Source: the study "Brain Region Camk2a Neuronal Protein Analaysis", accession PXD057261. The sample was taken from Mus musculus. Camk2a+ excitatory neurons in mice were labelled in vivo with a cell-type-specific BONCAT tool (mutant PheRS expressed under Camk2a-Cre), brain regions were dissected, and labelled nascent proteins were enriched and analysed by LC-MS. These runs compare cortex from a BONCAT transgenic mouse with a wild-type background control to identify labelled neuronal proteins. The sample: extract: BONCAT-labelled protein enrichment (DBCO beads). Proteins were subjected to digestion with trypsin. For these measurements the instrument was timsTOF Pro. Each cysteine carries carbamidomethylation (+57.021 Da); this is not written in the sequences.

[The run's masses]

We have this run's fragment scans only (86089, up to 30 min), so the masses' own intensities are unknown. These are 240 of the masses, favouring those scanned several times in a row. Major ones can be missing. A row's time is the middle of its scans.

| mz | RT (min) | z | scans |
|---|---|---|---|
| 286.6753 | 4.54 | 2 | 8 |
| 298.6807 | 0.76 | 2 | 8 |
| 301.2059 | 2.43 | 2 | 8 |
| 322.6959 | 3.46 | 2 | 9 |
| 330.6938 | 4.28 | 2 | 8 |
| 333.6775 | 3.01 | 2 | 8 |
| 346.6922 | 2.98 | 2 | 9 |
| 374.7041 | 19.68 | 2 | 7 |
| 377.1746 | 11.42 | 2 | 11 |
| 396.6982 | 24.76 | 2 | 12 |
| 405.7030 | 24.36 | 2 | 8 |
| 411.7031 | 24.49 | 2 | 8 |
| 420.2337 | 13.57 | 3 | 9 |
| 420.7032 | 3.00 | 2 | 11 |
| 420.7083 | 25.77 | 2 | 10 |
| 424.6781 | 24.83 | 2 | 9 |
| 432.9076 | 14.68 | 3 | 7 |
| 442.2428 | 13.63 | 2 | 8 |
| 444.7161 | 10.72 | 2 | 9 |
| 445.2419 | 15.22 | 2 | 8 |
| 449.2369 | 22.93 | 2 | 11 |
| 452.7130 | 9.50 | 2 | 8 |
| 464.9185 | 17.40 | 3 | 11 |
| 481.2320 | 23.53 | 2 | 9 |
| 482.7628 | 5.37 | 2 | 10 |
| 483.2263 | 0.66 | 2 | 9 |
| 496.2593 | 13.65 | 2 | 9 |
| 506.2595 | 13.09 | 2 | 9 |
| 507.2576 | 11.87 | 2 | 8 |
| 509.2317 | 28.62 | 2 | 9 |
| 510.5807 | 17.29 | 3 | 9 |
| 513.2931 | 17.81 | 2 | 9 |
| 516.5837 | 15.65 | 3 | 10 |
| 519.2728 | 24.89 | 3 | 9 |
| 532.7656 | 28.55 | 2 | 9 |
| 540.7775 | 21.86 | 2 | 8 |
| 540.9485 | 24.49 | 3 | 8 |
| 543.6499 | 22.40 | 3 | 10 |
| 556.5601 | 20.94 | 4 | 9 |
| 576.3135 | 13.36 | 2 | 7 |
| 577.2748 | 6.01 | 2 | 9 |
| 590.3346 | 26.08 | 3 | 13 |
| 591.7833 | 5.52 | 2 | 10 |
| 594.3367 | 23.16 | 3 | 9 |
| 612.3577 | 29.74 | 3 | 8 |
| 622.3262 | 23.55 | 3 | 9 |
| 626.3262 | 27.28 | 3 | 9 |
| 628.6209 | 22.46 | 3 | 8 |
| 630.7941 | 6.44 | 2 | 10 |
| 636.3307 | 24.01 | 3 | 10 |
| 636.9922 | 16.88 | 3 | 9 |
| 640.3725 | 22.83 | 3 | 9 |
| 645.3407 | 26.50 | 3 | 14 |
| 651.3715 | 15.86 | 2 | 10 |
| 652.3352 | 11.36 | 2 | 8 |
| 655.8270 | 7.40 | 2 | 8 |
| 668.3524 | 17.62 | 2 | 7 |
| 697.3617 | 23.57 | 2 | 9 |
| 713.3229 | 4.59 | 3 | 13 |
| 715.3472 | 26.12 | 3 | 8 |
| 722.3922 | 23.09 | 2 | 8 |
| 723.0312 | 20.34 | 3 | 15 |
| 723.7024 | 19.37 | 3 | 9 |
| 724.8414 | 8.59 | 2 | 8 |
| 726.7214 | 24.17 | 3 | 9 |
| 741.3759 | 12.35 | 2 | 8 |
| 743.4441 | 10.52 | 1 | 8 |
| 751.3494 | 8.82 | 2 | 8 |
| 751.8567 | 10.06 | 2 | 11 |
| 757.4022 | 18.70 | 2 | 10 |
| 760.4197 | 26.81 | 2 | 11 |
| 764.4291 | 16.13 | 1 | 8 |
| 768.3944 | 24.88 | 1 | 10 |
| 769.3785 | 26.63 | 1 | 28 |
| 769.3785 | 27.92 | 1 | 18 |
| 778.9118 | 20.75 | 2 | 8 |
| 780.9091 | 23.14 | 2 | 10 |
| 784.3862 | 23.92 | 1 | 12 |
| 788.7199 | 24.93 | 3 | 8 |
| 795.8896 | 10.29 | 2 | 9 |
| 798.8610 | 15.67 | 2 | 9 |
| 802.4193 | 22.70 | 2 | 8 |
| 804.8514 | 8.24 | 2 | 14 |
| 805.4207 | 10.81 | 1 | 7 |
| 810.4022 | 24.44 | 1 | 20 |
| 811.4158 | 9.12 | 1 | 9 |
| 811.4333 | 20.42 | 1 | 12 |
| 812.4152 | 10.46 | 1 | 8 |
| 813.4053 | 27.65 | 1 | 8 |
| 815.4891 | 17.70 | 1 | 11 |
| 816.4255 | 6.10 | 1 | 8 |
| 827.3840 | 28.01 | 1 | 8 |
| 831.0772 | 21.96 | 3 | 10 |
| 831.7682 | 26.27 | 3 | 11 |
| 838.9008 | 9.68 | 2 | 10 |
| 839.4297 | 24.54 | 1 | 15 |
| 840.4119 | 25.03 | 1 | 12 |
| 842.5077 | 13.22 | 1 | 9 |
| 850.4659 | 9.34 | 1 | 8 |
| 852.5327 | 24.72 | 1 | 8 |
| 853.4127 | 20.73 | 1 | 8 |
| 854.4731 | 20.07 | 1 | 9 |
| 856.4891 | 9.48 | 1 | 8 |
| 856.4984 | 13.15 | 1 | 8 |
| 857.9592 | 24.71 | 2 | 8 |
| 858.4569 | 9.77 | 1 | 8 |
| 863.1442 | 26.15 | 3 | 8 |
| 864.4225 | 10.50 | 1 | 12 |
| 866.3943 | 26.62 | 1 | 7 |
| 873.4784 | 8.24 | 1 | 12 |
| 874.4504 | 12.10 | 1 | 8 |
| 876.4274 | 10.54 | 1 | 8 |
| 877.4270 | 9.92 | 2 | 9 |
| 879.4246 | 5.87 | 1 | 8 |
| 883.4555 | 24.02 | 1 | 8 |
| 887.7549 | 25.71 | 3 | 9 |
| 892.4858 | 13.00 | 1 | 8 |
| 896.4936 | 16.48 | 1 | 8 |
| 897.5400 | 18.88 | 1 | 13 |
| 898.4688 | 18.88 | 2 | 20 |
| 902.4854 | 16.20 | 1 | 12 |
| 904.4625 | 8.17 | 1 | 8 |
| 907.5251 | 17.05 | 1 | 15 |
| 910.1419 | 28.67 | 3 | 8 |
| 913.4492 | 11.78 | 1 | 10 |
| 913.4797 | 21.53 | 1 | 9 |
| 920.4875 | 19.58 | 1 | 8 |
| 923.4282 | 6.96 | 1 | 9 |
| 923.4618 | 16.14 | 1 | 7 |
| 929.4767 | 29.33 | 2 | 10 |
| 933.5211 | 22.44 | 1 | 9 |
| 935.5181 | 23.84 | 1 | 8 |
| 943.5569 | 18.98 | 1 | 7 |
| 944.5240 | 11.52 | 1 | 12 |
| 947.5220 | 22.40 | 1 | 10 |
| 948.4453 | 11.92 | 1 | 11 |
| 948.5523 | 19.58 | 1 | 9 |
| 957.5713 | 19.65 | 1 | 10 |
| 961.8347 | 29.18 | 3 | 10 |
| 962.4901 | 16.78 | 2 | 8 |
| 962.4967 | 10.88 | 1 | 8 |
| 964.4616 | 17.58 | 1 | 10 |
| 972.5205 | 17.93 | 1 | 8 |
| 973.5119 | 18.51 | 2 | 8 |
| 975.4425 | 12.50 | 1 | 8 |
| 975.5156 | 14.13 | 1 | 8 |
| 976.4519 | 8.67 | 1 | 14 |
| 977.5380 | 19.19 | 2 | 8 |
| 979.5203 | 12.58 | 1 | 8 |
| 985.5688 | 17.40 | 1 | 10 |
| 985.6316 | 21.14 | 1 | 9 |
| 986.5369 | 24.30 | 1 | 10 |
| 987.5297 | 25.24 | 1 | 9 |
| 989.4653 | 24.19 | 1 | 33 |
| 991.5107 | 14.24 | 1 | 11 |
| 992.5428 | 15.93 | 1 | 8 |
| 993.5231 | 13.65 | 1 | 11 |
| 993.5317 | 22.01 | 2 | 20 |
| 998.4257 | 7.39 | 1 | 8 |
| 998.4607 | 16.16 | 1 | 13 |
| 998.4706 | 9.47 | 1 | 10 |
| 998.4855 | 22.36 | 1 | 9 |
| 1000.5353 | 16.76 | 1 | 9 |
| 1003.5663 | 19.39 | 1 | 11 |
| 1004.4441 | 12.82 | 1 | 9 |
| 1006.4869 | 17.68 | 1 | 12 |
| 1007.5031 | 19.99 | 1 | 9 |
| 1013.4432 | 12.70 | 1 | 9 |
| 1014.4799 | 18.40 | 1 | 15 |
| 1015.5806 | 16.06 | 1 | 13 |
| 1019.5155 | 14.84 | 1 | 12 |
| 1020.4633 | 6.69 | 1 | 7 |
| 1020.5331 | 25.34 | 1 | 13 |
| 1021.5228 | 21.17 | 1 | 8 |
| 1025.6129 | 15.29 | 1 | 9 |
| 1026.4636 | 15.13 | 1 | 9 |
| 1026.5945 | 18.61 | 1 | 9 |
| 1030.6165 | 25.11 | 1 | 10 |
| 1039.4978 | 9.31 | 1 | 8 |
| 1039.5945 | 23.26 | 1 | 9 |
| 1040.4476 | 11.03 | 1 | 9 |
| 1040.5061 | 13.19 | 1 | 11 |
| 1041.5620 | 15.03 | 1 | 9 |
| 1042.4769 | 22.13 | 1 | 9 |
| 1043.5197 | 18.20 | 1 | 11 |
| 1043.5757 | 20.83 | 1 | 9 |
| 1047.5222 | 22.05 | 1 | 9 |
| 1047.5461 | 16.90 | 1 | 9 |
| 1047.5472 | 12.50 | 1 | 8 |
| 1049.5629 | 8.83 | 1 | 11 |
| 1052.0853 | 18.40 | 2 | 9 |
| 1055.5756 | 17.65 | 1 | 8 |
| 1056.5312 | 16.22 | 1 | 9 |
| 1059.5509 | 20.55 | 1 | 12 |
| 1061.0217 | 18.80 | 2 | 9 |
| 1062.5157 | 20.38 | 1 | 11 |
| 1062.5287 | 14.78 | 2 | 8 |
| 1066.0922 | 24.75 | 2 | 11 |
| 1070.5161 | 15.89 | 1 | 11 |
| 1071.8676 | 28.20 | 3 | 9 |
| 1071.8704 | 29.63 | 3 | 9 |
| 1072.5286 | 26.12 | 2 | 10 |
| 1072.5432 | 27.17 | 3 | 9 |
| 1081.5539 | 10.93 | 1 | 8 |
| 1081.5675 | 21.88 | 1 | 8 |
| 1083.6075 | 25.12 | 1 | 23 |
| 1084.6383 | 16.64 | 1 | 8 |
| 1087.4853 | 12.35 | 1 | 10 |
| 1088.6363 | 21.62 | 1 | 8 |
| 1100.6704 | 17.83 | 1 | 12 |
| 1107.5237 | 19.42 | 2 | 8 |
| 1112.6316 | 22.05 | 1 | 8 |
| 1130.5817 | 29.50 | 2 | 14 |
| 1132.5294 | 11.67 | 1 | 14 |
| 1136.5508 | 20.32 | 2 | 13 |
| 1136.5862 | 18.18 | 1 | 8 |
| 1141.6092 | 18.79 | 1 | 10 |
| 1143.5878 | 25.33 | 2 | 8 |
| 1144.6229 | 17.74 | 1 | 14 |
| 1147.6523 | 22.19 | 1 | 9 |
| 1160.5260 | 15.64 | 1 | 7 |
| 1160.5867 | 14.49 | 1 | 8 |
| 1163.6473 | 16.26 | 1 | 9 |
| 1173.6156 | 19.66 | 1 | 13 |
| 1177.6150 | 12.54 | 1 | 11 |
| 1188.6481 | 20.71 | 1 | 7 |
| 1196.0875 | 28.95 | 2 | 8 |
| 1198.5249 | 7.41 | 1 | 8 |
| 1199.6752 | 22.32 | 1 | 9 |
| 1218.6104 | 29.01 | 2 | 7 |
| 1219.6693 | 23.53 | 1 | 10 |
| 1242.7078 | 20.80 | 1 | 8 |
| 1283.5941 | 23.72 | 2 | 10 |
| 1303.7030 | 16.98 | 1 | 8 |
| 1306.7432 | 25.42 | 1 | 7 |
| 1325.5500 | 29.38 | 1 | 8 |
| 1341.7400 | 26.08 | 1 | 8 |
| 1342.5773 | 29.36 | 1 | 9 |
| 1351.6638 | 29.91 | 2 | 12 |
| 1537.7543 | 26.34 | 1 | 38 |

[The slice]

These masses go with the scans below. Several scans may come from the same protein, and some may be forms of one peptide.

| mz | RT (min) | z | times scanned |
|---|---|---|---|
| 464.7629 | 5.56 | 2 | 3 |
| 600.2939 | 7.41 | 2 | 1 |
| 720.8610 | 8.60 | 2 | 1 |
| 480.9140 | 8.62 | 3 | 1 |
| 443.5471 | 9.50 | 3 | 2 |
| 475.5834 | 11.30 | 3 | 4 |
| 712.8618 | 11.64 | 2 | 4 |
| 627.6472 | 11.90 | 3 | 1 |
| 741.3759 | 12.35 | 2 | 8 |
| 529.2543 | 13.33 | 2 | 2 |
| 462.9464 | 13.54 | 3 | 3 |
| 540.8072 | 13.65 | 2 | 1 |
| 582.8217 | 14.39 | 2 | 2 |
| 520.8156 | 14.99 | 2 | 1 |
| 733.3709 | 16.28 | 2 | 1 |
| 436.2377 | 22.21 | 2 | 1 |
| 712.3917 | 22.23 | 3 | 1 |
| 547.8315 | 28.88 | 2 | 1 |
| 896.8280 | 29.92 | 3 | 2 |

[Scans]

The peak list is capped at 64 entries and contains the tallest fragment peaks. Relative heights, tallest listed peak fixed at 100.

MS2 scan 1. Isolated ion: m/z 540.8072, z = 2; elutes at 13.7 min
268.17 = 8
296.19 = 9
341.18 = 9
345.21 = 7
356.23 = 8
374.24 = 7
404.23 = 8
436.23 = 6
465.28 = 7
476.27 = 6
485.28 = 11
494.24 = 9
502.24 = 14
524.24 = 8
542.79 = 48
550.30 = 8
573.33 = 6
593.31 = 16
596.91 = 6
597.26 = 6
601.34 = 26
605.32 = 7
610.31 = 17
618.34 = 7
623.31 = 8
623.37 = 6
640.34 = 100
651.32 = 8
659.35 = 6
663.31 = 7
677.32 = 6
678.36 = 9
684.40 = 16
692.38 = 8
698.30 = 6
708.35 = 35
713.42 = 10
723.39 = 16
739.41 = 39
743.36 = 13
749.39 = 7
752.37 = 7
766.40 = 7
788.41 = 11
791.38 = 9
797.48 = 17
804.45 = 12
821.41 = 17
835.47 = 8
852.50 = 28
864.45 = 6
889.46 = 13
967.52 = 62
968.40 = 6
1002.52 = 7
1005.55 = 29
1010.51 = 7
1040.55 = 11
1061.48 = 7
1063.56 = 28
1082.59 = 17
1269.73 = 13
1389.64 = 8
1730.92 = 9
Top candidate: LDIVHENLK
Estimated confidence: 99%
From: Cyclin-dependent kinase 17 (Cdk17, Q8K0D0)
Assigned peaks:
268.17 = 8 unassigned
296.19 = 9 unassigned
341.18 = 9 unassigned
345.21 = 7 unassigned
356.23 = 8 y3-H2O
374.24 = 7 y3
404.23 = 8 unassigned
436.23 = 6 unassigned
465.28 = 7 unassigned
476.27 = 6 unassigned
485.28 = 11 unassigned
494.24 = 9 int. HENL
502.24 = 14 unassigned
524.24 = 8 unassigned
542.79 = 48 unassigned
550.30 = 8 unassigned
573.33 = 6 unassigned
593.31 = 16 unassigned
596.91 = 6 unassigned
597.26 = 6 unassigned
601.34 = 26 unassigned
605.32 = 7 unassigned
610.31 = 17 unassigned
618.34 = 7 unassigned
623.31 = 8 y5-NH3
623.37 = 6 unassigned
640.34 = 100 y5
651.32 = 8 unassigned
659.35 = 6 unassigned
663.31 = 7 unassigned
677.32 = 6 unassigned
678.36 = 9 unassigned
684.40 = 16 unassigned
692.38 = 8 unassigned
698.30 = 6 unassigned
708.35 = 35 unassigned
713.42 = 10 unassigned
723.39 = 16 unassigned
739.41 = 39 y6
743.36 = 13 unassigned
749.39 = 7 unassigned
752.37 = 7 unassigned
766.40 = 7 unassigned
788.41 = 11 unassigned
791.38 = 9 unassigned
797.48 = 17 unassigned
804.45 = 12 unassigned
821.41 = 17 b7
835.47 = 8 unassigned
852.50 = 28 y7
864.45 = 6 unassigned
889.46 = 13 unassigned
967.52 = 62 y8
968.40 = 6 unassigned
1002.52 = 7 unassigned
1005.55 = 29 unassigned
1010.51 = 7 unassigned
1040.55 = 11 unassigned
1061.48 = 7 unassigned
1063.56 = 28 unassigned
1082.59 = 17 unassigned
1269.73 = 13 unassigned
1389.64 = 8 unassigned
1730.92 = 9 unassigned

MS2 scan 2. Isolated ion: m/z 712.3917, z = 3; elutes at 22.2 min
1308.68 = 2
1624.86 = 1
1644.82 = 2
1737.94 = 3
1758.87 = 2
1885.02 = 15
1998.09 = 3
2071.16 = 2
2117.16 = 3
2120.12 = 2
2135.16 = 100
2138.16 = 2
Top candidate: HLFLTSKPM(ox)VYLVNLSEK
Estimated confidence: 90%
From: Obg-like ATPase 1 (Ola1, Q9CZ30)
Assigned peaks:
1308.68 = 2 y11
1624.86 = 1 y14
1644.82 = 2 unassigned
1737.94 = 3 y15
1758.87 = 2 unassigned
1885.02 = 15 y16
1998.09 = 3 y17
2071.16 = 2 unassigned
2117.16 = 3 unassigned
2120.12 = 2 unassigned
2135.16 = 100 precursor
2138.16 = 2 unassigned

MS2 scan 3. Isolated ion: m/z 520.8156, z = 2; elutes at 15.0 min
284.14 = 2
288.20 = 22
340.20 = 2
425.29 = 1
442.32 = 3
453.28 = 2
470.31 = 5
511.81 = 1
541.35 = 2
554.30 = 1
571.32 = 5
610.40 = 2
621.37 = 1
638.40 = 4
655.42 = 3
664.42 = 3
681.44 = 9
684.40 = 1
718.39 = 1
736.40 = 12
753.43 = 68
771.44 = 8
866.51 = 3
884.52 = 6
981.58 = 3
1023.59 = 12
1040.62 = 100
Top candidate: RLSLPADIR
Estimated confidence: 99%
From: Cyclin-dependent kinase 17 (Cdk17, Q8K0D0) (or a close relative)
Assigned peaks:
284.14 = 2 unassigned
288.20 = 22 y2
340.20 = 2 b3-NH3
425.29 = 1 unassigned
442.32 = 3 a4
453.28 = 2 b4-NH3
470.31 = 5 b4
511.81 = 1 precursor-H2O^2
541.35 = 2 unassigned
554.30 = 1 y5-NH3
571.32 = 5 y5
610.40 = 2 a6
621.37 = 1 b6-NH3
638.40 = 4 b6
655.42 = 3 unassigned
664.42 = 3 unassigned
681.44 = 9 unassigned
684.40 = 1 y6
718.39 = 1 unassigned
736.40 = 12 b7-NH3
753.43 = 68 b7
771.44 = 8 y7
866.51 = 3 b8
884.52 = 6 y8
981.58 = 3 unassigned
1023.59 = 12 unassigned
1040.62 = 100 precursor

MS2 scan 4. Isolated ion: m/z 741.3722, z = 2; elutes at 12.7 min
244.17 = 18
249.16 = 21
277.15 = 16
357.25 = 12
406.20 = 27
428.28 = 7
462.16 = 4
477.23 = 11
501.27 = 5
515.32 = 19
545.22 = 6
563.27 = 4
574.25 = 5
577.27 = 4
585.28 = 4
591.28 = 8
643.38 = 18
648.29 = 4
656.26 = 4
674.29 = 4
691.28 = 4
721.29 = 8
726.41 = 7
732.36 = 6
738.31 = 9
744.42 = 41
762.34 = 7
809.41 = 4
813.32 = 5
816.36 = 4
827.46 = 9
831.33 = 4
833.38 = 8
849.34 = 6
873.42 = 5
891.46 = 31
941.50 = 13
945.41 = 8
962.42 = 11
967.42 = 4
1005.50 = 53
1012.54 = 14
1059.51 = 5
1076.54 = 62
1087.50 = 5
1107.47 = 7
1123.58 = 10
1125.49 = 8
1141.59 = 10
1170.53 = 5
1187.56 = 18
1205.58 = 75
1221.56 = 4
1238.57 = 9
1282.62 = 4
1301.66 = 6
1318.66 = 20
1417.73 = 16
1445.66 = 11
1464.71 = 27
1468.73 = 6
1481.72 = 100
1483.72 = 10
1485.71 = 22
Top candidate: YLEANM(ox)TQSALPK
Estimated confidence: 99%
From: Obg-like ATPase 1 (Ola1, Q9CZ30)
Assigned peaks:
244.17 = 18 y2
249.16 = 21 a2
277.15 = 16 b2
357.25 = 12 y3
406.20 = 27 b3
428.28 = 7 y4
462.16 = 4 int. EANM(ox)
477.23 = 11 b4
501.27 = 5 unassigned
515.32 = 19 y5
545.22 = 6 unassigned
563.27 = 4 unassigned
574.25 = 5 b5-NH3
577.27 = 4 unassigned
585.28 = 4 unassigned
591.28 = 8 b5
643.38 = 18 y6
648.29 = 4 unassigned
656.26 = 4 unassigned
674.29 = 4 unassigned
691.28 = 4 unassigned
721.29 = 8 b6-NH3
726.41 = 7 y7-H2O
732.36 = 6 precursor-H2O^2
738.31 = 9 b6
744.42 = 41 y7
762.34 = 7 unassigned
809.41 = 4 unassigned
813.32 = 5 unassigned
816.36 = 4 unassigned
827.46 = 9 y8-CH4SO
831.33 = 4 unassigned
833.38 = 8 unassigned
849.34 = 6 unassigned
873.42 = 5 unassigned
891.46 = 31 y8
941.50 = 13 y9-CH4SO
945.41 = 8 unassigned
962.42 = 11 unassigned
967.42 = 4 b8
1005.50 = 53 y9
1012.54 = 14 y10-CH4SO
1059.51 = 5 y10-NH3
1076.54 = 62 y10
1087.50 = 5 unassigned
1107.47 = 7 b10-H2O
1123.58 = 10 unassigned
1125.49 = 8 b10
1141.59 = 10 unassigned
1170.53 = 5 unassigned
1187.56 = 18 y11-H2O
1205.58 = 75 y11
1221.56 = 4 unassigned
1238.57 = 9 b11
1282.62 = 4 unassigned
1301.66 = 6 unassigned
1318.66 = 20 y12
1417.73 = 16 unassigned
1445.66 = 11 unassigned
1464.71 = 27 unassigned
1468.73 = 6 unassigned
1481.72 = 100 precursor
1483.72 = 10 unassigned
1485.71 = 22 unassigned

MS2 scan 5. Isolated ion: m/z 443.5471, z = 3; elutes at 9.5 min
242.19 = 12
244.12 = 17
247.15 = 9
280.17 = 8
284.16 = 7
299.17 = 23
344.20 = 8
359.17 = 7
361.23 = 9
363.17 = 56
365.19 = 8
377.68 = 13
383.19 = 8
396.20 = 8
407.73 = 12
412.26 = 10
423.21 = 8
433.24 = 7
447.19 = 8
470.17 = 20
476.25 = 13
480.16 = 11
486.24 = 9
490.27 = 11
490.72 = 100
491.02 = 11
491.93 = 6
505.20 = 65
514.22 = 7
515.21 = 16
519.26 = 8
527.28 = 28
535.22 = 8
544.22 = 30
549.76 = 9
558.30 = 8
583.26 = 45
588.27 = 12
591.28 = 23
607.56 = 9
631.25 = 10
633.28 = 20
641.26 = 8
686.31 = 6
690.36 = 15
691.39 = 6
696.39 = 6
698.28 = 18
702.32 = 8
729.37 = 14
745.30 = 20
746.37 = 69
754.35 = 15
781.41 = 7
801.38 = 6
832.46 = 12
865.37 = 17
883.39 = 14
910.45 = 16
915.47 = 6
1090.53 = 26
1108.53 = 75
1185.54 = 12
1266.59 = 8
Top candidate: LKPEYDIM(diox)CK
Estimated confidence: 40%
Close rivals: other, 60%
From: Obg-like ATPase 1 (Ola1, Q9CZ30), if the peptide is right
Assigned peaks:
242.19 = 12 b2
244.12 = 17 unassigned
247.15 = 9 unassigned
280.17 = 8 unassigned
284.16 = 7 unassigned
299.17 = 23 unassigned
344.20 = 8 unassigned
359.17 = 7 unassigned
361.23 = 9 unassigned
363.17 = 56 unassigned
365.19 = 8 unassigned
377.68 = 13 unassigned
383.19 = 8 unassigned
396.20 = 8 unassigned
407.73 = 12 unassigned
412.26 = 10 unassigned
423.21 = 8 unassigned
433.24 = 7 unassigned
447.19 = 8 unassigned
470.17 = 20 y3
476.25 = 13 unassigned
480.16 = 11 unassigned
486.24 = 9 unassigned
490.27 = 11 unassigned
490.72 = 100 unassigned
491.02 = 11 unassigned
491.93 = 6 unassigned
505.20 = 65 unassigned
514.22 = 7 unassigned
515.21 = 16 unassigned
519.26 = 8 unassigned
527.28 = 28 unassigned
535.22 = 8 y8-H2O^2
544.22 = 30 y8^2
549.76 = 9 unassigned
558.30 = 8 unassigned
583.26 = 45 y4
588.27 = 12 unassigned
591.28 = 23 unassigned
607.56 = 9 unassigned
631.25 = 10 unassigned
633.28 = 20 unassigned
641.26 = 8 unassigned
686.31 = 6 unassigned
690.36 = 15 unassigned
691.39 = 6 unassigned
696.39 = 6 unassigned
698.28 = 18 y5
702.32 = 8 unassigned
729.37 = 14 unassigned
745.30 = 20 unassigned
746.37 = 69 b6
754.35 = 15 unassigned
781.41 = 7 unassigned
801.38 = 6 unassigned
832.46 = 12 unassigned
865.37 = 17 unassigned
883.39 = 14 unassigned
910.45 = 16 unassigned
915.47 = 6 unassigned
1090.53 = 26 unassigned
1108.53 = 75 unassigned
1185.54 = 12 unassigned
1266.59 = 8 unassigned

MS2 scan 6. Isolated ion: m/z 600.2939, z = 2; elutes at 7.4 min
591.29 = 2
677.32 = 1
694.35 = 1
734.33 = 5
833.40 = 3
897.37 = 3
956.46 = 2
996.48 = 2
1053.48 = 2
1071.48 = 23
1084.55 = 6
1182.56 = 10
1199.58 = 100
Top candidate: DAYREFDRK
Estimated confidence: 90%
From: Rho GTPase-activating protein 1 (Arhgap1, Q5FWK3)
Assigned peaks:
591.29 = 2 precursor-H2O^2
677.32 = 1 y5-NH3
694.35 = 1 y5
734.33 = 5 unassigned
833.40 = 3 unassigned
897.37 = 3 b7
956.46 = 2 unassigned
996.48 = 2 y7-NH3
1053.48 = 2 b8
1071.48 = 23 unassigned
1084.55 = 6 y8
1182.56 = 10 unassigned
1199.58 = 100 precursor

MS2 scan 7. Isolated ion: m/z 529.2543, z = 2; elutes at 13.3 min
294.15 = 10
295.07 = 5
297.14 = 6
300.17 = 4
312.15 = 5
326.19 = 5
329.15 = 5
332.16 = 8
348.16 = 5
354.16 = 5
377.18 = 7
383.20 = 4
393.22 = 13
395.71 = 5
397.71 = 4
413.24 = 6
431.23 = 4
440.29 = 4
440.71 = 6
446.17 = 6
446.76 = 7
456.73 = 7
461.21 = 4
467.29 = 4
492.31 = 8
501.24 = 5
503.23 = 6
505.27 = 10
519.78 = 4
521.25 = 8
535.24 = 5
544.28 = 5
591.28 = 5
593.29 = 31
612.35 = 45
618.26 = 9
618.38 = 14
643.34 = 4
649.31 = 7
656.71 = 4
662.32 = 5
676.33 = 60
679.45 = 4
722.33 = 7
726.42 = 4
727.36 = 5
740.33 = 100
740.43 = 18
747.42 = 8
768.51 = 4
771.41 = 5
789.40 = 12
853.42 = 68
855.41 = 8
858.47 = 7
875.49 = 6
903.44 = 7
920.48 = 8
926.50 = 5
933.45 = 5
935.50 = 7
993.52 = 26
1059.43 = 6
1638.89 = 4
Top candidate: GFIM(ox)AEVM(ox)K
Estimated confidence: 99%
From: Obg-like ATPase 1 (Ola1, Q9CZ30)
Assigned peaks:
294.15 = 10 y2
295.07 = 5 unassigned
297.14 = 6 unassigned
300.17 = 4 b3-H2O
312.15 = 5 unassigned
326.19 = 5 unassigned
329.15 = 5 unassigned
332.16 = 8 int. IM(ox)A
348.16 = 5 unassigned
354.16 = 5 unassigned
377.18 = 7 unassigned
383.20 = 4 unassigned
393.22 = 13 y3
395.71 = 5 unassigned
397.71 = 4 unassigned
413.24 = 6 unassigned
431.23 = 4 unassigned
440.29 = 4 unassigned
440.71 = 6 unassigned
446.17 = 6 unassigned
446.76 = 7 unassigned
456.73 = 7 unassigned
461.21 = 4 int. IM(ox)AE
467.29 = 4 unassigned
492.31 = 8 unassigned
501.24 = 5 unassigned
503.23 = 6 unassigned
505.27 = 10 unassigned
519.78 = 4 unassigned
521.25 = 8 unassigned
535.24 = 5 unassigned
544.28 = 5 unassigned
591.28 = 5 unassigned
593.29 = 31 y5
612.35 = 45 unassigned
618.26 = 9 unassigned
618.38 = 14 unassigned
643.34 = 4 unassigned
649.31 = 7 unassigned
656.71 = 4 unassigned
662.32 = 5 unassigned
676.33 = 60 y6-CH4SO
679.45 = 4 unassigned
722.33 = 7 y6-H2O
726.42 = 4 unassigned
727.36 = 5 unassigned
740.33 = 100 y6
740.43 = 18 unassigned
747.42 = 8 unassigned
768.51 = 4 unassigned
771.41 = 5 unassigned
789.40 = 12 unassigned
853.42 = 68 y7
855.41 = 8 unassigned
858.47 = 7 unassigned
875.49 = 6 unassigned
903.44 = 7 unassigned
920.48 = 8 unassigned
926.50 = 5 unassigned
933.45 = 5 unassigned
935.50 = 7 unassigned
993.52 = 26 unassigned
1059.43 = 6 unassigned
1638.89 = 4 unassigned

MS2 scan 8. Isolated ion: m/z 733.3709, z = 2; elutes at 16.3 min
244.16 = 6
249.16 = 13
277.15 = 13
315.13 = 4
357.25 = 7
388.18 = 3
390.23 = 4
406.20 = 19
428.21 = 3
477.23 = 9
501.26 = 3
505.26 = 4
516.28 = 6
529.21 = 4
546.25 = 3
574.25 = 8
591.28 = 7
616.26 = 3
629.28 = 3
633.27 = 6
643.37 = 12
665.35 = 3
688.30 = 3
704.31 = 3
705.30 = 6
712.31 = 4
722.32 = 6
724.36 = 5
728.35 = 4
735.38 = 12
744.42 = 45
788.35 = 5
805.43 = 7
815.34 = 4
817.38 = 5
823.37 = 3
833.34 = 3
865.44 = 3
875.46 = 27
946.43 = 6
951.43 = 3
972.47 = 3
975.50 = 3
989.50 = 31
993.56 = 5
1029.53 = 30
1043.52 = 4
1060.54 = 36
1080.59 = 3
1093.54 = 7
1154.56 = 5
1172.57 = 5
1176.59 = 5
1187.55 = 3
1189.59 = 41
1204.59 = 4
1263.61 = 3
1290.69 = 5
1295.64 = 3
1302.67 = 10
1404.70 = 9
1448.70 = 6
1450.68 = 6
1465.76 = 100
Relative to scan 4, the neutral mass is about 16.00 Da lighter. Recurring here: that scan's b2, b3, b4, b5, y2, y3, y6 and y7. Shifted by that mass: scan 4's b6 to 722.32, y8 to 875.46, y9 to 989.50, y10 to 1060.54, y11 to 1189.59.
Top candidate: YLEANMTQSALPK
Estimated confidence: 99%
From: Obg-like ATPase 1 (Ola1, Q9CZ30)
Assigned peaks:
244.16 = 6 y2
249.16 = 13 a2
277.15 = 13 b2
315.13 = 4 int. EAN
357.25 = 7 y3
388.18 = 3 b3-H2O
390.23 = 4 unassigned
406.20 = 19 b3
428.21 = 3 unassigned
477.23 = 9 b4
501.26 = 3 unassigned
505.26 = 4 unassigned
516.28 = 6 unassigned
529.21 = 4 unassigned
546.25 = 3 unassigned
574.25 = 8 b5-NH3
591.28 = 7 b5
616.26 = 3 unassigned
629.28 = 3 unassigned
633.27 = 6 unassigned
643.37 = 12 y6
665.35 = 3 unassigned
688.30 = 3 unassigned
704.31 = 3 b6-H2O
705.30 = 6 b6-NH3
712.31 = 4 unassigned
722.32 = 6 b6
724.36 = 5 precursor-H2O^2
728.35 = 4 unassigned
735.38 = 12 unassigned
744.42 = 45 y7
788.35 = 5 unassigned
805.43 = 7 unassigned
815.34 = 4 unassigned
817.38 = 5 unassigned
823.37 = 3 b7
833.34 = 3 unassigned
865.44 = 3 unassigned
875.46 = 27 y8
946.43 = 6 unassigned
951.43 = 3 unassigned
972.47 = 3 y9-NH3
975.50 = 3 unassigned
989.50 = 31 y9
993.56 = 5 unassigned
1029.53 = 30 unassigned
1043.52 = 4 y10-NH3
1060.54 = 36 y10
1080.59 = 3 unassigned
1093.54 = 7 unassigned
1154.56 = 5 unassigned
1172.57 = 5 y11-NH3
1176.59 = 5 unassigned
1187.55 = 3 unassigned
1189.59 = 41 y11
1204.59 = 4 unassigned
1263.61 = 3 unassigned
1290.69 = 5 unassigned
1295.64 = 3 unassigned
1302.67 = 10 y12
1404.70 = 9 unassigned
1448.70 = 6 unassigned
1450.68 = 6 unassigned
1465.76 = 100 unassigned

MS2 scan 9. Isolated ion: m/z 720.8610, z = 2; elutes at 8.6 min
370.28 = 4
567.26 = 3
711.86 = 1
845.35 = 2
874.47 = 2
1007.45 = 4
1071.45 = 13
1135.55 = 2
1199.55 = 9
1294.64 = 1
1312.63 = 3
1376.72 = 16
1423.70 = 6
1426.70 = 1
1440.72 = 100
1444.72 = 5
Top candidate: KLKPEYDIM(ox)CK
Estimated confidence: 99%
From: Obg-like ATPase 1 (Ola1, Q9CZ30)
Assigned peaks:
370.28 = 4 b3
567.26 = 3 y4
711.86 = 1 precursor-H2O^2
845.35 = 2 y6
874.47 = 2 b7
1007.45 = 4 y8-CH4SO
1071.45 = 13 y8
1135.55 = 2 y9-CH4SO
1199.55 = 9 y9
1294.64 = 1 unassigned
1312.63 = 3 y10
1376.72 = 16 unassigned
1423.70 = 6 unassigned
1426.70 = 1 unassigned
1440.72 = 100 precursor
1444.72 = 5 unassigned

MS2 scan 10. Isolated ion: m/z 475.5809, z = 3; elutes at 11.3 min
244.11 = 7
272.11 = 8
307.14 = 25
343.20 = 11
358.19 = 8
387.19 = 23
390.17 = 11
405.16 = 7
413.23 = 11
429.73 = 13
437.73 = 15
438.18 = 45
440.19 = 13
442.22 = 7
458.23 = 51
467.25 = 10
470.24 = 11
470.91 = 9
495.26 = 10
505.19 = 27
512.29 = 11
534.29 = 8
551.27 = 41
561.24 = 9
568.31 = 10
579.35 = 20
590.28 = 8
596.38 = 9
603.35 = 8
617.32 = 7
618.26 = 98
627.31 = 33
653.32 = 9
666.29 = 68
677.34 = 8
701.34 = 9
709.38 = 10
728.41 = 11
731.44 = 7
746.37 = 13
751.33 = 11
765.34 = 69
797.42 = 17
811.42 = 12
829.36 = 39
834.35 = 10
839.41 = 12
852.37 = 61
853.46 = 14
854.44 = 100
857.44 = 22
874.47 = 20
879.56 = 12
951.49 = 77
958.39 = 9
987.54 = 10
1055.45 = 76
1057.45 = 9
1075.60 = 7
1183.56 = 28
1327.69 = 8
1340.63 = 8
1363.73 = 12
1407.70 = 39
Against scan 9, this peptide measures about 15.99 Da lighter. Shared peaks include that scan's b7. Moved by the same mass: that scan's y4 to 551.27, y6 to 829.36, y8 to 1055.45, y9 to 1183.56.
Top candidate: KLKPEYDIMCK
Estimated confidence: 99%
From: Obg-like ATPase 1 (Ola1, Q9CZ30)
Assigned peaks:
244.11 = 7 unassigned
272.11 = 8 unassigned
307.14 = 25 y2
343.20 = 11 unassigned
358.19 = 8 unassigned
387.19 = 23 unassigned
390.17 = 11 int. PEY
405.16 = 7 int. IMC
413.23 = 11 unassigned
429.73 = 13 unassigned
437.73 = 15 b7^2
438.18 = 45 y3
440.19 = 13 unassigned
442.22 = 7 unassigned
458.23 = 51 unassigned
467.25 = 10 unassigned
470.24 = 11 unassigned
470.91 = 9 unassigned
495.26 = 10 unassigned
505.19 = 27 int. PEYD
512.29 = 11 unassigned
534.29 = 8 unassigned
551.27 = 41 y4
561.24 = 9 unassigned
568.31 = 10 unassigned
579.35 = 20 b5-NH3
590.28 = 8 unassigned
596.38 = 9 b5
603.35 = 8 unassigned
617.32 = 7 unassigned
618.26 = 98 unassigned
627.31 = 33 unassigned
653.32 = 9 unassigned
666.29 = 68 y5
677.34 = 8 unassigned
701.34 = 9 unassigned
709.38 = 10 unassigned
728.41 = 11 unassigned
731.44 = 7 unassigned
746.37 = 13 unassigned
751.33 = 11 unassigned
765.34 = 69 unassigned
797.42 = 17 unassigned
811.42 = 12 unassigned
829.36 = 39 y6
834.35 = 10 unassigned
839.41 = 12 unassigned
852.37 = 61 unassigned
853.46 = 14 unassigned
854.44 = 100 unassigned
857.44 = 22 b7-NH3
874.47 = 20 b7
879.56 = 12 unassigned
951.49 = 77 unassigned
958.39 = 9 y7
987.54 = 10 b8
1055.45 = 76 y8
1057.45 = 9 unassigned
1075.60 = 7 unassigned
1183.56 = 28 y9
1327.69 = 8 unassigned
1340.63 = 8 unassigned
1363.73 = 12 unassigned
1407.70 = 39 unassigned

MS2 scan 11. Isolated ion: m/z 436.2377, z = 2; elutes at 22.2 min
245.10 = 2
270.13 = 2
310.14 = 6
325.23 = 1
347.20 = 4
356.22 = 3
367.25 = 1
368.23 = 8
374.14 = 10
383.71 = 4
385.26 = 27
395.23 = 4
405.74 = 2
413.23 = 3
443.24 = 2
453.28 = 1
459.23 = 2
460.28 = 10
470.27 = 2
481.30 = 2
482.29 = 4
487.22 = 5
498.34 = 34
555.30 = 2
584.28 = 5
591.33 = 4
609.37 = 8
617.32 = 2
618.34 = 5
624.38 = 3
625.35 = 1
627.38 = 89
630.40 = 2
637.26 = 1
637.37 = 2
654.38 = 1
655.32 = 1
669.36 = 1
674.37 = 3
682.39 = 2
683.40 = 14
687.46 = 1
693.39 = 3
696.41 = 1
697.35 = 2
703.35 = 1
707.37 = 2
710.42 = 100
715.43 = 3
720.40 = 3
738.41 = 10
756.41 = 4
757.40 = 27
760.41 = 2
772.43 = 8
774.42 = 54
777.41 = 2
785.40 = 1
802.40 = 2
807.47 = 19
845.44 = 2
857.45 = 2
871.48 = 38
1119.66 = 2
Top candidate: PM(ox)ELPIR
Estimated confidence: 99%
From: Cytochrome c oxidase subunit 2 (Mtco2, P00405)
Assigned peaks:
245.10 = 2 b2
270.13 = 2 unassigned
310.14 = 6 b3-CH4SO
325.23 = 1 unassigned
347.20 = 4 unassigned
356.22 = 3 unassigned
367.25 = 1 unassigned
368.23 = 8 y3-NH3
374.14 = 10 b3
383.71 = 4 unassigned
385.26 = 27 y3
395.23 = 4 unassigned
405.74 = 2 unassigned
413.23 = 3 unassigned
443.24 = 2 unassigned
453.28 = 1 unassigned
459.23 = 2 a4
460.28 = 10 unassigned
470.27 = 2 unassigned
481.30 = 2 unassigned
482.29 = 4 unassigned
487.22 = 5 b4
498.34 = 34 y4
555.30 = 2 unassigned
584.28 = 5 b5
591.33 = 4 unassigned
609.37 = 8 y5-H2O
617.32 = 2 unassigned
618.34 = 5 unassigned
624.38 = 3 unassigned
625.35 = 1 unassigned
627.38 = 89 y5
630.40 = 2 unassigned
637.26 = 1 unassigned
637.37 = 2 unassigned
654.38 = 1 unassigned
655.32 = 1 unassigned
669.36 = 1 a6
674.37 = 3 unassigned
682.39 = 2 unassigned
683.40 = 14 unassigned
687.46 = 1 unassigned
693.39 = 3 unassigned
696.41 = 1 unassigned
697.35 = 2 b6
703.35 = 1 unassigned
707.37 = 2 unassigned
710.42 = 100 y6-CH4SO
715.43 = 3 unassigned
720.40 = 3 unassigned
738.41 = 10 unassigned
756.41 = 4 y6-H2O
757.40 = 27 y6-NH3
760.41 = 2 unassigned
772.43 = 8 unassigned
774.42 = 54 y6
777.41 = 2 unassigned
785.40 = 1 unassigned
802.40 = 2 unassigned
807.47 = 19 unassigned
845.44 = 2 unassigned
857.45 = 2 unassigned
871.48 = 38 precursor
1119.66 = 2 unassigned

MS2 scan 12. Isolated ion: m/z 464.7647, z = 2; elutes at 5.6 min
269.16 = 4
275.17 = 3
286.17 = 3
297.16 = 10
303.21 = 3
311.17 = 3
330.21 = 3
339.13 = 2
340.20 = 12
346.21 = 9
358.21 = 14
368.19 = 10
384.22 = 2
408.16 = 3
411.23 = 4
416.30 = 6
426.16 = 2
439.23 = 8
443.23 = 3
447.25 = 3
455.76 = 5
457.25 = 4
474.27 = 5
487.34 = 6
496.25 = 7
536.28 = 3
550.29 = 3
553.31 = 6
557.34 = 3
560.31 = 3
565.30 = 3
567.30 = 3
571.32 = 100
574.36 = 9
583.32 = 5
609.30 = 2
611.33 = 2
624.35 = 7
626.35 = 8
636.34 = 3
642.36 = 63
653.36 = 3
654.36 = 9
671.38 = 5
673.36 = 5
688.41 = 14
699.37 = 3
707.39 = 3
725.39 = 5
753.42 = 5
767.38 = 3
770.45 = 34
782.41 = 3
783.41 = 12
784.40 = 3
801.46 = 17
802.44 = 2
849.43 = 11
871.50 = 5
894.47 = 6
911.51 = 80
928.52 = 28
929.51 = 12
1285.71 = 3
Top candidate: GTKAPQAAGK
Estimated confidence: 99%
From: Obg-like ATPase 1 (Ola1, Q9CZ30)
Assigned peaks:
269.16 = 4 b3-H2O
275.17 = 3 y3
286.17 = 3 unassigned
297.16 = 10 int. APQ
303.21 = 3 unassigned
311.17 = 3 unassigned
330.21 = 3 a4
339.13 = 2 unassigned
340.20 = 12 b4-H2O
346.21 = 9 y4
358.21 = 14 b4
368.19 = 10 int. APQA
384.22 = 2 unassigned
408.16 = 3 unassigned
411.23 = 4 unassigned
416.30 = 6 unassigned
426.16 = 2 unassigned
439.23 = 8 unassigned
443.23 = 3 unassigned
447.25 = 3 unassigned
455.76 = 5 precursor-H2O^2
457.25 = 4 unassigned
474.27 = 5 y5
487.34 = 6 unassigned
496.25 = 7 unassigned
536.28 = 3 unassigned
550.29 = 3 unassigned
553.31 = 6 unassigned
557.34 = 3 unassigned
560.31 = 3 unassigned
565.30 = 3 b6-H2O
567.30 = 3 unassigned
571.32 = 100 y6
574.36 = 9 unassigned
583.32 = 5 b6
609.30 = 2 unassigned
611.33 = 2 unassigned
624.35 = 7 unassigned
626.35 = 8 unassigned
636.34 = 3 b7-H2O
642.36 = 63 y7
653.36 = 3 unassigned
654.36 = 9 b7
671.38 = 5 unassigned
673.36 = 5 unassigned
688.41 = 14 unassigned
699.37 = 3 unassigned
707.39 = 3 b8-H2O
725.39 = 5 b8
753.42 = 5 y8-NH3
767.38 = 3 unassigned
770.45 = 34 y8
782.41 = 3 b9
783.41 = 12 unassigned
784.40 = 3 unassigned
801.46 = 17 unassigned
802.44 = 2 unassigned
849.43 = 11 unassigned
871.50 = 5 y9
894.47 = 6 unassigned
911.51 = 80 unassigned
928.52 = 28 precursor
929.51 = 12 unassigned
1285.71 = 3 unassigned

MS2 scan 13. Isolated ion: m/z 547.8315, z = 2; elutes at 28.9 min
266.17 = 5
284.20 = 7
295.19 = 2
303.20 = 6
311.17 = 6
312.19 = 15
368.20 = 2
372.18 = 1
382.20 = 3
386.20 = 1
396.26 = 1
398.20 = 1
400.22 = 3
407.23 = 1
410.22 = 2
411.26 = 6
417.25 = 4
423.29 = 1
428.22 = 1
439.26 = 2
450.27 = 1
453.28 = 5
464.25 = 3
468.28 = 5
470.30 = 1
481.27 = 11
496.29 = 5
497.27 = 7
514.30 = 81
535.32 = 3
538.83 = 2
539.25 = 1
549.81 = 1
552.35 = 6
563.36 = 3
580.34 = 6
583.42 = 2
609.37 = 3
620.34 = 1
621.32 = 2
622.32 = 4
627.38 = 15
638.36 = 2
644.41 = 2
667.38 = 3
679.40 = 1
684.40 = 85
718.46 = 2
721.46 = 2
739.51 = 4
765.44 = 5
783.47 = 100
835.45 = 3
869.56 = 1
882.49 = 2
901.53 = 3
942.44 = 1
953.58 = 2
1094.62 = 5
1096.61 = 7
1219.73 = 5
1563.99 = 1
Top candidate: (fo)-IGIVGLPNVGK
Estimated confidence: 90%
From: Obg-like ATPase 1 (Ola1, Q9CZ30)
Assigned peaks:
266.17 = 5 unassigned
284.20 = 7 a3
295.19 = 2 unassigned
303.20 = 6 y3
311.17 = 6 unassigned
312.19 = 15 b3
368.20 = 2 unassigned
372.18 = 1 unassigned
382.20 = 3 int. GLPN
386.20 = 1 unassigned
396.26 = 1 unassigned
398.20 = 1 unassigned
400.22 = 3 y4-NH3
407.23 = 1 unassigned
410.22 = 2 unassigned
411.26 = 6 b4
417.25 = 4 y4
423.29 = 1 unassigned
428.22 = 1 unassigned
439.26 = 2 unassigned
450.27 = 1 b5-H2O
453.28 = 5 unassigned
464.25 = 3 unassigned
468.28 = 5 b5
470.30 = 1 unassigned
481.27 = 11 unassigned
496.29 = 5 unassigned
497.27 = 7 y5-NH3
514.30 = 81 y5
535.32 = 3 unassigned
538.83 = 2 precursor-H2O^2
539.25 = 1 unassigned
549.81 = 1 unassigned
552.35 = 6 unassigned
563.36 = 3 b6-H2O
580.34 = 6 unassigned
583.42 = 2 unassigned
609.37 = 3 unassigned
620.34 = 1 unassigned
621.32 = 2 unassigned
622.32 = 4 unassigned
627.38 = 15 y6
638.36 = 2 unassigned
644.41 = 2 unassigned
667.38 = 3 y7-NH3
679.40 = 1 unassigned
684.40 = 85 y7
718.46 = 2 unassigned
721.46 = 2 unassigned
739.51 = 4 unassigned
765.44 = 5 unassigned
783.47 = 100 y8
835.45 = 3 unassigned
869.56 = 1 unassigned
882.49 = 2 unassigned
901.53 = 3 unassigned
942.44 = 1 unassigned
953.58 = 2 y10
1094.62 = 5 unassigned
1096.61 = 7 unassigned
1219.73 = 5 unassigned
1563.99 = 1 unassigned

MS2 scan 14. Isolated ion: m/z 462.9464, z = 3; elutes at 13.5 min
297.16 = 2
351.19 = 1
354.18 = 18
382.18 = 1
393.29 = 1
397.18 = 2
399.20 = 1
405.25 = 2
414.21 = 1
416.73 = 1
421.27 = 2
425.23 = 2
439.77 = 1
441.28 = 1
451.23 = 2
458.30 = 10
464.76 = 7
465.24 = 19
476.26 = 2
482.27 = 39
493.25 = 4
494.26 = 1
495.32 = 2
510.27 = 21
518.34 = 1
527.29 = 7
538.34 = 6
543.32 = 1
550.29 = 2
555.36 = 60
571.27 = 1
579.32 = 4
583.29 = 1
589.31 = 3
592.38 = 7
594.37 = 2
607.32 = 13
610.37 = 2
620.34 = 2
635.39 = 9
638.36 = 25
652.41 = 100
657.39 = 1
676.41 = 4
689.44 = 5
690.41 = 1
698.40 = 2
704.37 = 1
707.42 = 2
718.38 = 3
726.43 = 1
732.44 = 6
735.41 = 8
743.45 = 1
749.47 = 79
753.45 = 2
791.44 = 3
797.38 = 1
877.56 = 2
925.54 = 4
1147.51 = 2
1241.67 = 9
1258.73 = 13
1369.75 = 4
Top candidate: KGGD(-h2o)GIKPPPIIGR
Estimated confidence: 80%
Close rivals: other, 20%
From: Obg-like ATPase 1 (Ola1, Q9CZ30), if the peptide is right
Assigned peaks:
297.16 = 2 unassigned
351.19 = 1 unassigned
354.18 = 18 unassigned
382.18 = 1 unassigned
393.29 = 1 unassigned
397.18 = 2 b5
399.20 = 1 unassigned
405.25 = 2 unassigned
414.21 = 1 unassigned
416.73 = 1 b9^2
421.27 = 2 unassigned
425.23 = 2 unassigned
439.77 = 1 unassigned
441.28 = 1 y4-NH3
451.23 = 2 unassigned
458.30 = 10 y4
464.76 = 7 unassigned
465.24 = 19 unassigned
476.26 = 2 unassigned
482.27 = 39 a6
493.25 = 4 b6-NH3
494.26 = 1 unassigned
495.32 = 2 unassigned
510.27 = 21 b6
518.34 = 1 unassigned
527.29 = 7 unassigned
538.34 = 6 y5-NH3
543.32 = 1 unassigned
550.29 = 2 unassigned
555.36 = 60 y5
571.27 = 1 unassigned
579.32 = 4 unassigned
583.29 = 1 unassigned
589.31 = 3 unassigned
592.38 = 7 unassigned
594.37 = 2 unassigned
607.32 = 13 unassigned
610.37 = 2 a7
620.34 = 2 b7-H2O
635.39 = 9 y6-NH3
638.36 = 25 b7
652.41 = 100 y6
657.39 = 1 unassigned
676.41 = 4 unassigned
689.44 = 5 unassigned
690.41 = 1 unassigned
698.40 = 2 unassigned
704.37 = 1 unassigned
707.42 = 2 unassigned
718.38 = 3 b8-NH3
726.43 = 1 unassigned
732.44 = 6 y7-NH3
735.41 = 8 b8
743.45 = 1 unassigned
749.47 = 79 y7
753.45 = 2 unassigned
791.44 = 3 unassigned
797.38 = 1 unassigned
877.56 = 2 y8
925.54 = 4 unassigned
1147.51 = 2 unassigned
1241.67 = 9 unassigned
1258.73 = 13 y13
1369.75 = 4 unassigned

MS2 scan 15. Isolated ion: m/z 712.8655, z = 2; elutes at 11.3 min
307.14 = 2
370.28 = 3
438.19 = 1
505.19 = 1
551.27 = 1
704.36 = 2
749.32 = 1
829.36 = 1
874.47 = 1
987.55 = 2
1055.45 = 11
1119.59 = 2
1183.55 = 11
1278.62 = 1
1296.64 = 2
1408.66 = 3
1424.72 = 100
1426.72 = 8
The same neutral mass as scan 10, in a different charge state and at about the same time. The peaks in common include scan 10's b7, b8, y2, y3, y4, y6, y8 and y9.
Top candidate: KLKPEYDIMCK
Estimated confidence: 99%
From: Obg-like ATPase 1 (Ola1, Q9CZ30)
Assigned peaks:
307.14 = 2 y2
370.28 = 3 b3
438.19 = 1 y3
505.19 = 1 int. PEYD
551.27 = 1 y4
704.36 = 2 precursor-NH3^2
749.32 = 1 int. PEYDIM
829.36 = 1 y6
874.47 = 1 b7
987.55 = 2 b8
1055.45 = 11 y8
1119.59 = 2 unassigned
1183.55 = 11 y9
1278.62 = 1 b10
1296.64 = 2 y10
1408.66 = 3 unassigned
1424.72 = 100 precursor
1426.72 = 8 unassigned

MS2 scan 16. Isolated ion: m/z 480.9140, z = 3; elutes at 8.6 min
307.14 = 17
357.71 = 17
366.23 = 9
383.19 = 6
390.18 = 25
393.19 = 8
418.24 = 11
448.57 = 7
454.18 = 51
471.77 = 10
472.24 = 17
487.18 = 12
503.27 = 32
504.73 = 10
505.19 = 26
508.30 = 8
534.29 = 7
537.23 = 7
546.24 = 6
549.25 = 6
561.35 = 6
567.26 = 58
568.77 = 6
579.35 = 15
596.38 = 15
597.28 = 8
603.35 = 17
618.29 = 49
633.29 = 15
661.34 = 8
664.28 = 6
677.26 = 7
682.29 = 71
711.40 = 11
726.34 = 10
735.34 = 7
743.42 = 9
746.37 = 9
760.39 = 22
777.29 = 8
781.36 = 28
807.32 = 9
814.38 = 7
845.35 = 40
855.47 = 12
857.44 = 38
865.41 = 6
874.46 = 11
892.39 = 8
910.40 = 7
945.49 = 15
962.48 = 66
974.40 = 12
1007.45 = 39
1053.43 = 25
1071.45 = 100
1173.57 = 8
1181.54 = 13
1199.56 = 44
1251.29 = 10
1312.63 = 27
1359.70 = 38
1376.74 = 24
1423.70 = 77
Same neutral mass as scan 9, at another charge and at about the same time. Recurring here: scan 9's b7, y4, y6, y8 and y10.
Top candidate: KLKPEYDIM(ox)CK
Estimated confidence: 99%
From: Obg-like ATPase 1 (Ola1, Q9CZ30)
Assigned peaks:
307.14 = 17 y2
357.71 = 17 unassigned
366.23 = 9 unassigned
383.19 = 6 unassigned
390.18 = 25 y3-CH4SO
393.19 = 8 unassigned
418.24 = 11 unassigned
448.57 = 7 unassigned
454.18 = 51 y3
471.77 = 10 unassigned
472.24 = 17 unassigned
487.18 = 12 unassigned
503.27 = 32 y4-CH4SO
504.73 = 10 unassigned
505.19 = 26 int. PEYD
508.30 = 8 unassigned
534.29 = 7 unassigned
537.23 = 7 unassigned
546.24 = 6 unassigned
549.25 = 6 y4-H2O
561.35 = 6 unassigned
567.26 = 58 y4
568.77 = 6 unassigned
579.35 = 15 b5-NH3
596.38 = 15 b5
597.28 = 8 unassigned
603.35 = 17 unassigned
618.29 = 49 y5-CH4SO
633.29 = 15 unassigned
661.34 = 8 unassigned
664.28 = 6 y5-H2O
677.26 = 7 unassigned
682.29 = 71 y5
711.40 = 11 unassigned
726.34 = 10 unassigned
735.34 = 7 unassigned
743.42 = 9 unassigned
746.37 = 9 unassigned
760.39 = 22 unassigned
777.29 = 8 unassigned
781.36 = 28 y6-CH4SO
807.32 = 9 unassigned
814.38 = 7 unassigned
845.35 = 40 y6
855.47 = 12 unassigned
857.44 = 38 b7-NH3
865.41 = 6 unassigned
874.46 = 11 b7
892.39 = 8 unassigned
910.40 = 7 y7-CH4SO
945.49 = 15 unassigned
962.48 = 66 unassigned
974.40 = 12 y7
1007.45 = 39 y8-CH4SO
1053.43 = 25 y8-H2O
1071.45 = 100 y8
1173.57 = 8 unassigned
1181.54 = 13 y9-H2O
1199.56 = 44 unassigned
1251.29 = 10 unassigned
1312.63 = 27 y10
1359.70 = 38 unassigned
1376.74 = 24 unassigned
1423.70 = 77 unassigned

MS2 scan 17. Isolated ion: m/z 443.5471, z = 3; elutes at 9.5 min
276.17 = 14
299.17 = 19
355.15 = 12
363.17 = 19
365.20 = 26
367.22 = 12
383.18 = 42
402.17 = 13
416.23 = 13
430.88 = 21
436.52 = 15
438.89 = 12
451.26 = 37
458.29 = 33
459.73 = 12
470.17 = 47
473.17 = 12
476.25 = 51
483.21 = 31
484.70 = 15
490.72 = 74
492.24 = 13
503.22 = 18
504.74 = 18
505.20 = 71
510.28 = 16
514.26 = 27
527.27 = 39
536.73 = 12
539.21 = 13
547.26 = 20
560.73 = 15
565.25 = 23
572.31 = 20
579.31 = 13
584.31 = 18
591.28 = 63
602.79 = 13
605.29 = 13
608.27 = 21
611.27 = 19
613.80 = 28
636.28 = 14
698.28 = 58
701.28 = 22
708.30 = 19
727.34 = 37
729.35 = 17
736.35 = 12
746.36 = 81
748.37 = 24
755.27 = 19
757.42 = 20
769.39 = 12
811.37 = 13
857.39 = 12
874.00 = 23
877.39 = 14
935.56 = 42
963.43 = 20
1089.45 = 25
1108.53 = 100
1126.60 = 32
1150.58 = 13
Top candidate: LKPEYDIM(diox)CK
Estimated confidence: 30%
Close rivals: other, 70%
From: Obg-like ATPase 1 (Ola1, Q9CZ30), if the peptide is right
Assigned peaks:
276.17 = 14 unassigned
299.17 = 19 unassigned
355.15 = 12 unassigned
363.17 = 19 unassigned
365.20 = 26 unassigned
367.22 = 12 unassigned
383.18 = 42 unassigned
402.17 = 13 unassigned
416.23 = 13 unassigned
430.88 = 21 unassigned
436.52 = 15 unassigned
438.89 = 12 unassigned
451.26 = 37 b4-NH3
458.29 = 33 unassigned
459.73 = 12 unassigned
470.17 = 47 y3
473.17 = 12 unassigned
476.25 = 51 unassigned
483.21 = 31 unassigned
484.70 = 15 unassigned
490.72 = 74 unassigned
492.24 = 13 unassigned
503.22 = 18 unassigned
504.74 = 18 unassigned
505.20 = 71 unassigned
510.28 = 16 unassigned
514.26 = 27 unassigned
527.27 = 39 unassigned
536.73 = 12 unassigned
539.21 = 13 unassigned
547.26 = 20 unassigned
560.73 = 15 unassigned
565.25 = 23 y4-H2O
572.31 = 20 unassigned
579.31 = 13 unassigned
584.31 = 18 unassigned
591.28 = 63 unassigned
602.79 = 13 unassigned
605.29 = 13 unassigned
608.27 = 21 y9^2
611.27 = 19 unassigned
613.80 = 28 unassigned
636.28 = 14 unassigned
698.28 = 58 y5
701.28 = 22 unassigned
708.30 = 19 unassigned
727.34 = 37 unassigned
729.35 = 17 b6-NH3
736.35 = 12 unassigned
746.36 = 81 b6
748.37 = 24 unassigned
755.27 = 19 unassigned
757.42 = 20 unassigned
769.39 = 12 unassigned
811.37 = 13 unassigned
857.39 = 12 unassigned
874.00 = 23 unassigned
877.39 = 14 unassigned
935.56 = 42 unassigned
963.43 = 20 unassigned
1089.45 = 25 unassigned
1108.53 = 100 unassigned
1126.60 = 32 unassigned
1150.58 = 13 unassigned

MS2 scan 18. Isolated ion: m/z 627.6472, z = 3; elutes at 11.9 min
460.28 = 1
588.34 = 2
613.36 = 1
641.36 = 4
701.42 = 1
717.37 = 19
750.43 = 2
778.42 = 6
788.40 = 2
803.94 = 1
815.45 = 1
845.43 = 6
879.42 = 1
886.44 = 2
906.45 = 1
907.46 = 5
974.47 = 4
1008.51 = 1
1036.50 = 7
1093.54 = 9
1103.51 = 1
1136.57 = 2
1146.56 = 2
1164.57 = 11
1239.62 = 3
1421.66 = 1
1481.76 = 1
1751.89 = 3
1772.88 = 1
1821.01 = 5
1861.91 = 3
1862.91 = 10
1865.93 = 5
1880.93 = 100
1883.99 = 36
Top candidate: EIRLEHEEGAPCTAIR
Estimated confidence: 99%
From: Cyclin-dependent kinase 17 (Cdk17, Q8K0D0) (or a close relative)
Assigned peaks:
460.28 = 1 y4
588.34 = 2 unassigned
613.36 = 1 unassigned
641.36 = 4 b5
701.42 = 1 unassigned
717.37 = 19 y6
750.43 = 2 a6
778.42 = 6 b6
788.40 = 2 y7
803.94 = 1 unassigned
815.45 = 1 unassigned
845.43 = 6 y8
879.42 = 1 unassigned
886.44 = 2 unassigned
906.45 = 1 unassigned
907.46 = 5 b7
974.47 = 4 y9
1008.51 = 1 a8
1036.50 = 7 b8
1093.54 = 9 b9
1103.51 = 1 y10
1136.57 = 2 a10
1146.56 = 2 b10-H2O
1164.57 = 11 b10
1239.62 = 3 unassigned
1421.66 = 1 b12
1481.76 = 1 unassigned
1751.89 = 3 y15
1772.88 = 1 unassigned
1821.01 = 5 unassigned
1861.91 = 3 unassigned
1862.91 = 10 unassigned
1865.93 = 5 unassigned
1880.93 = 100 precursor
1883.99 = 36 unassigned

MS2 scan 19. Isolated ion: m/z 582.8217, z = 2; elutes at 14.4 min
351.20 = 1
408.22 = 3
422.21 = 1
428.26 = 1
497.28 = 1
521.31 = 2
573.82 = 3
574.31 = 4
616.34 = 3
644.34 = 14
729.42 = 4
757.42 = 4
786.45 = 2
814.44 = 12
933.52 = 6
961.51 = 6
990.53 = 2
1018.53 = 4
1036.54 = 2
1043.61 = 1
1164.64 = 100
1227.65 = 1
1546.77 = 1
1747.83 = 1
Top candidate: RASLSEIGFGK
Estimated confidence: 99%
From: Cyclin-dependent kinase 17 (Cdk17, Q8K0D0)
Assigned peaks:
351.20 = 1 y3
408.22 = 3 y4
422.21 = 1 unassigned
428.26 = 1 b4
497.28 = 1 b5-H2O
521.31 = 2 y5
573.82 = 3 precursor-H2O^2
574.31 = 4 precursor-NH3^2
616.34 = 3 a6
644.34 = 14 b6
729.42 = 4 a7
757.42 = 4 b7
786.45 = 2 a8
814.44 = 12 b8
933.52 = 6 a9
961.51 = 6 b9
990.53 = 2 y10-H2O
1018.53 = 4 b10
1036.54 = 2 unassigned
1043.61 = 1 unassigned
1164.64 = 100 precursor
1227.65 = 1 unassigned
1546.77 = 1 unassigned
1747.83 = 1 unassigned

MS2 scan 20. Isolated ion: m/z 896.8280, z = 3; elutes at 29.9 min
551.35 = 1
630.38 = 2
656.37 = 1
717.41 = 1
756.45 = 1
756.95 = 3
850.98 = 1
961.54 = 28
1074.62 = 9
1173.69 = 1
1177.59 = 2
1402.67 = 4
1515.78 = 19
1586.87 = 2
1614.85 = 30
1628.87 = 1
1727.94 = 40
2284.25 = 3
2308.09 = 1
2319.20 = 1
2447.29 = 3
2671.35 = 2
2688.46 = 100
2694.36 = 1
Top candidate: IKEWVDKYDPGALVIPFSGALELK
Estimated confidence: 90%
From: Obg-like ATPase 1 (Ola1, Q9CZ30)
Assigned peaks:
551.35 = 1 int. PGALVI
630.38 = 2 y6
656.37 = 1 b5
717.41 = 1 y7
756.45 = 1 y15^2
756.95 = 3 unassigned
850.98 = 1 unassigned
961.54 = 28 y9
1074.62 = 9 y10
1173.69 = 1 y11
1177.59 = 2 b9
1402.67 = 4 unassigned
1515.78 = 19 b13
1586.87 = 2 unassigned
1614.85 = 30 b14
1628.87 = 1 unassigned
1727.94 = 40 b15
2284.25 = 3 unassigned
2308.09 = 1 unassigned
2319.20 = 1 unassigned
2447.29 = 3 y22
2671.35 = 2 unassigned
2688.46 = 100 precursor
2694.36 = 1 unassigned

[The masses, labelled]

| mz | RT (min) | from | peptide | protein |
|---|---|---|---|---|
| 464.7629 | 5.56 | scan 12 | GTKAPQAAGK | Ola1 |
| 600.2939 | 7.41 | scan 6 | DAYREFDRK | Arhgap1 |
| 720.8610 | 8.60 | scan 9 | KLKPEYDIM(ox)CK | Ola1 |
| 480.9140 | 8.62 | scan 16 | KLKPEYDIM(ox)CK | Ola1 |
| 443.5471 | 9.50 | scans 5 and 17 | LKPEYDIM(diox)CK (only a guess) | Ola1, if the peptide is right |
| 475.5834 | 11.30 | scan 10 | KLKPEYDIMCK | Ola1 |
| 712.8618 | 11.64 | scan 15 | KLKPEYDIMCK | Ola1 |
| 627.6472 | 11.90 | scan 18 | EIRLEHEEGAPCTAIR | Cdk17 (or a close relative) |
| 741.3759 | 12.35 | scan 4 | YLEANM(ox)TQSALPK | Ola1 |
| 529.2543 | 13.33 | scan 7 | GFIM(ox)AEVM(ox)K | Ola1 |
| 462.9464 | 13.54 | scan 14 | KGGD(-h2o)GIKPPPIIGR (uncertain) | Ola1, if the peptide is right |
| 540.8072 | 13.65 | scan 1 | LDIVHENLK | Cdk17 |
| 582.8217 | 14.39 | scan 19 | RASLSEIGFGK | Cdk17 |
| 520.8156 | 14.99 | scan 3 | RLSLPADIR | Cdk17 (or a close relative) |
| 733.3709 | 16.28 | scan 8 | YLEANMTQSALPK | Ola1 |
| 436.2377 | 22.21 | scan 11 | PM(ox)ELPIR | Mtco2 |
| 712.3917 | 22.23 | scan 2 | HLFLTSKPM(ox)VYLVNLSEK | Ola1 |
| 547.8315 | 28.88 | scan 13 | (fo)-IGIVGLPNVGK | Ola1 |
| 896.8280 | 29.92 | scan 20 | IKEWVDKYDPGALVIPFSGALELK | Ola1 |

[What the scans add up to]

- Scans 1, 3, 18 and 19: 4 peptides of Cyclin-dependent kinase 17 (Cdk17, Q8K0D0). These scans cover residues 94-102, 144-152, 178-188 and 222-237 of its 523 residues. 2 of the peptides could also come from a close relative.
- Scans 2, 4, 7, 8, 9, 10, 12, 13, 15, 16 and 20: 7 peptides of Obg-like ATPase 1 (Ola1, Q9CZ30). These scans cover residues 25-35, 178-188, 217-234, 247-270, 282-294, 324-333 and 341-349 of its 396 residues. Scans 5, 14 and 17 may belong here too.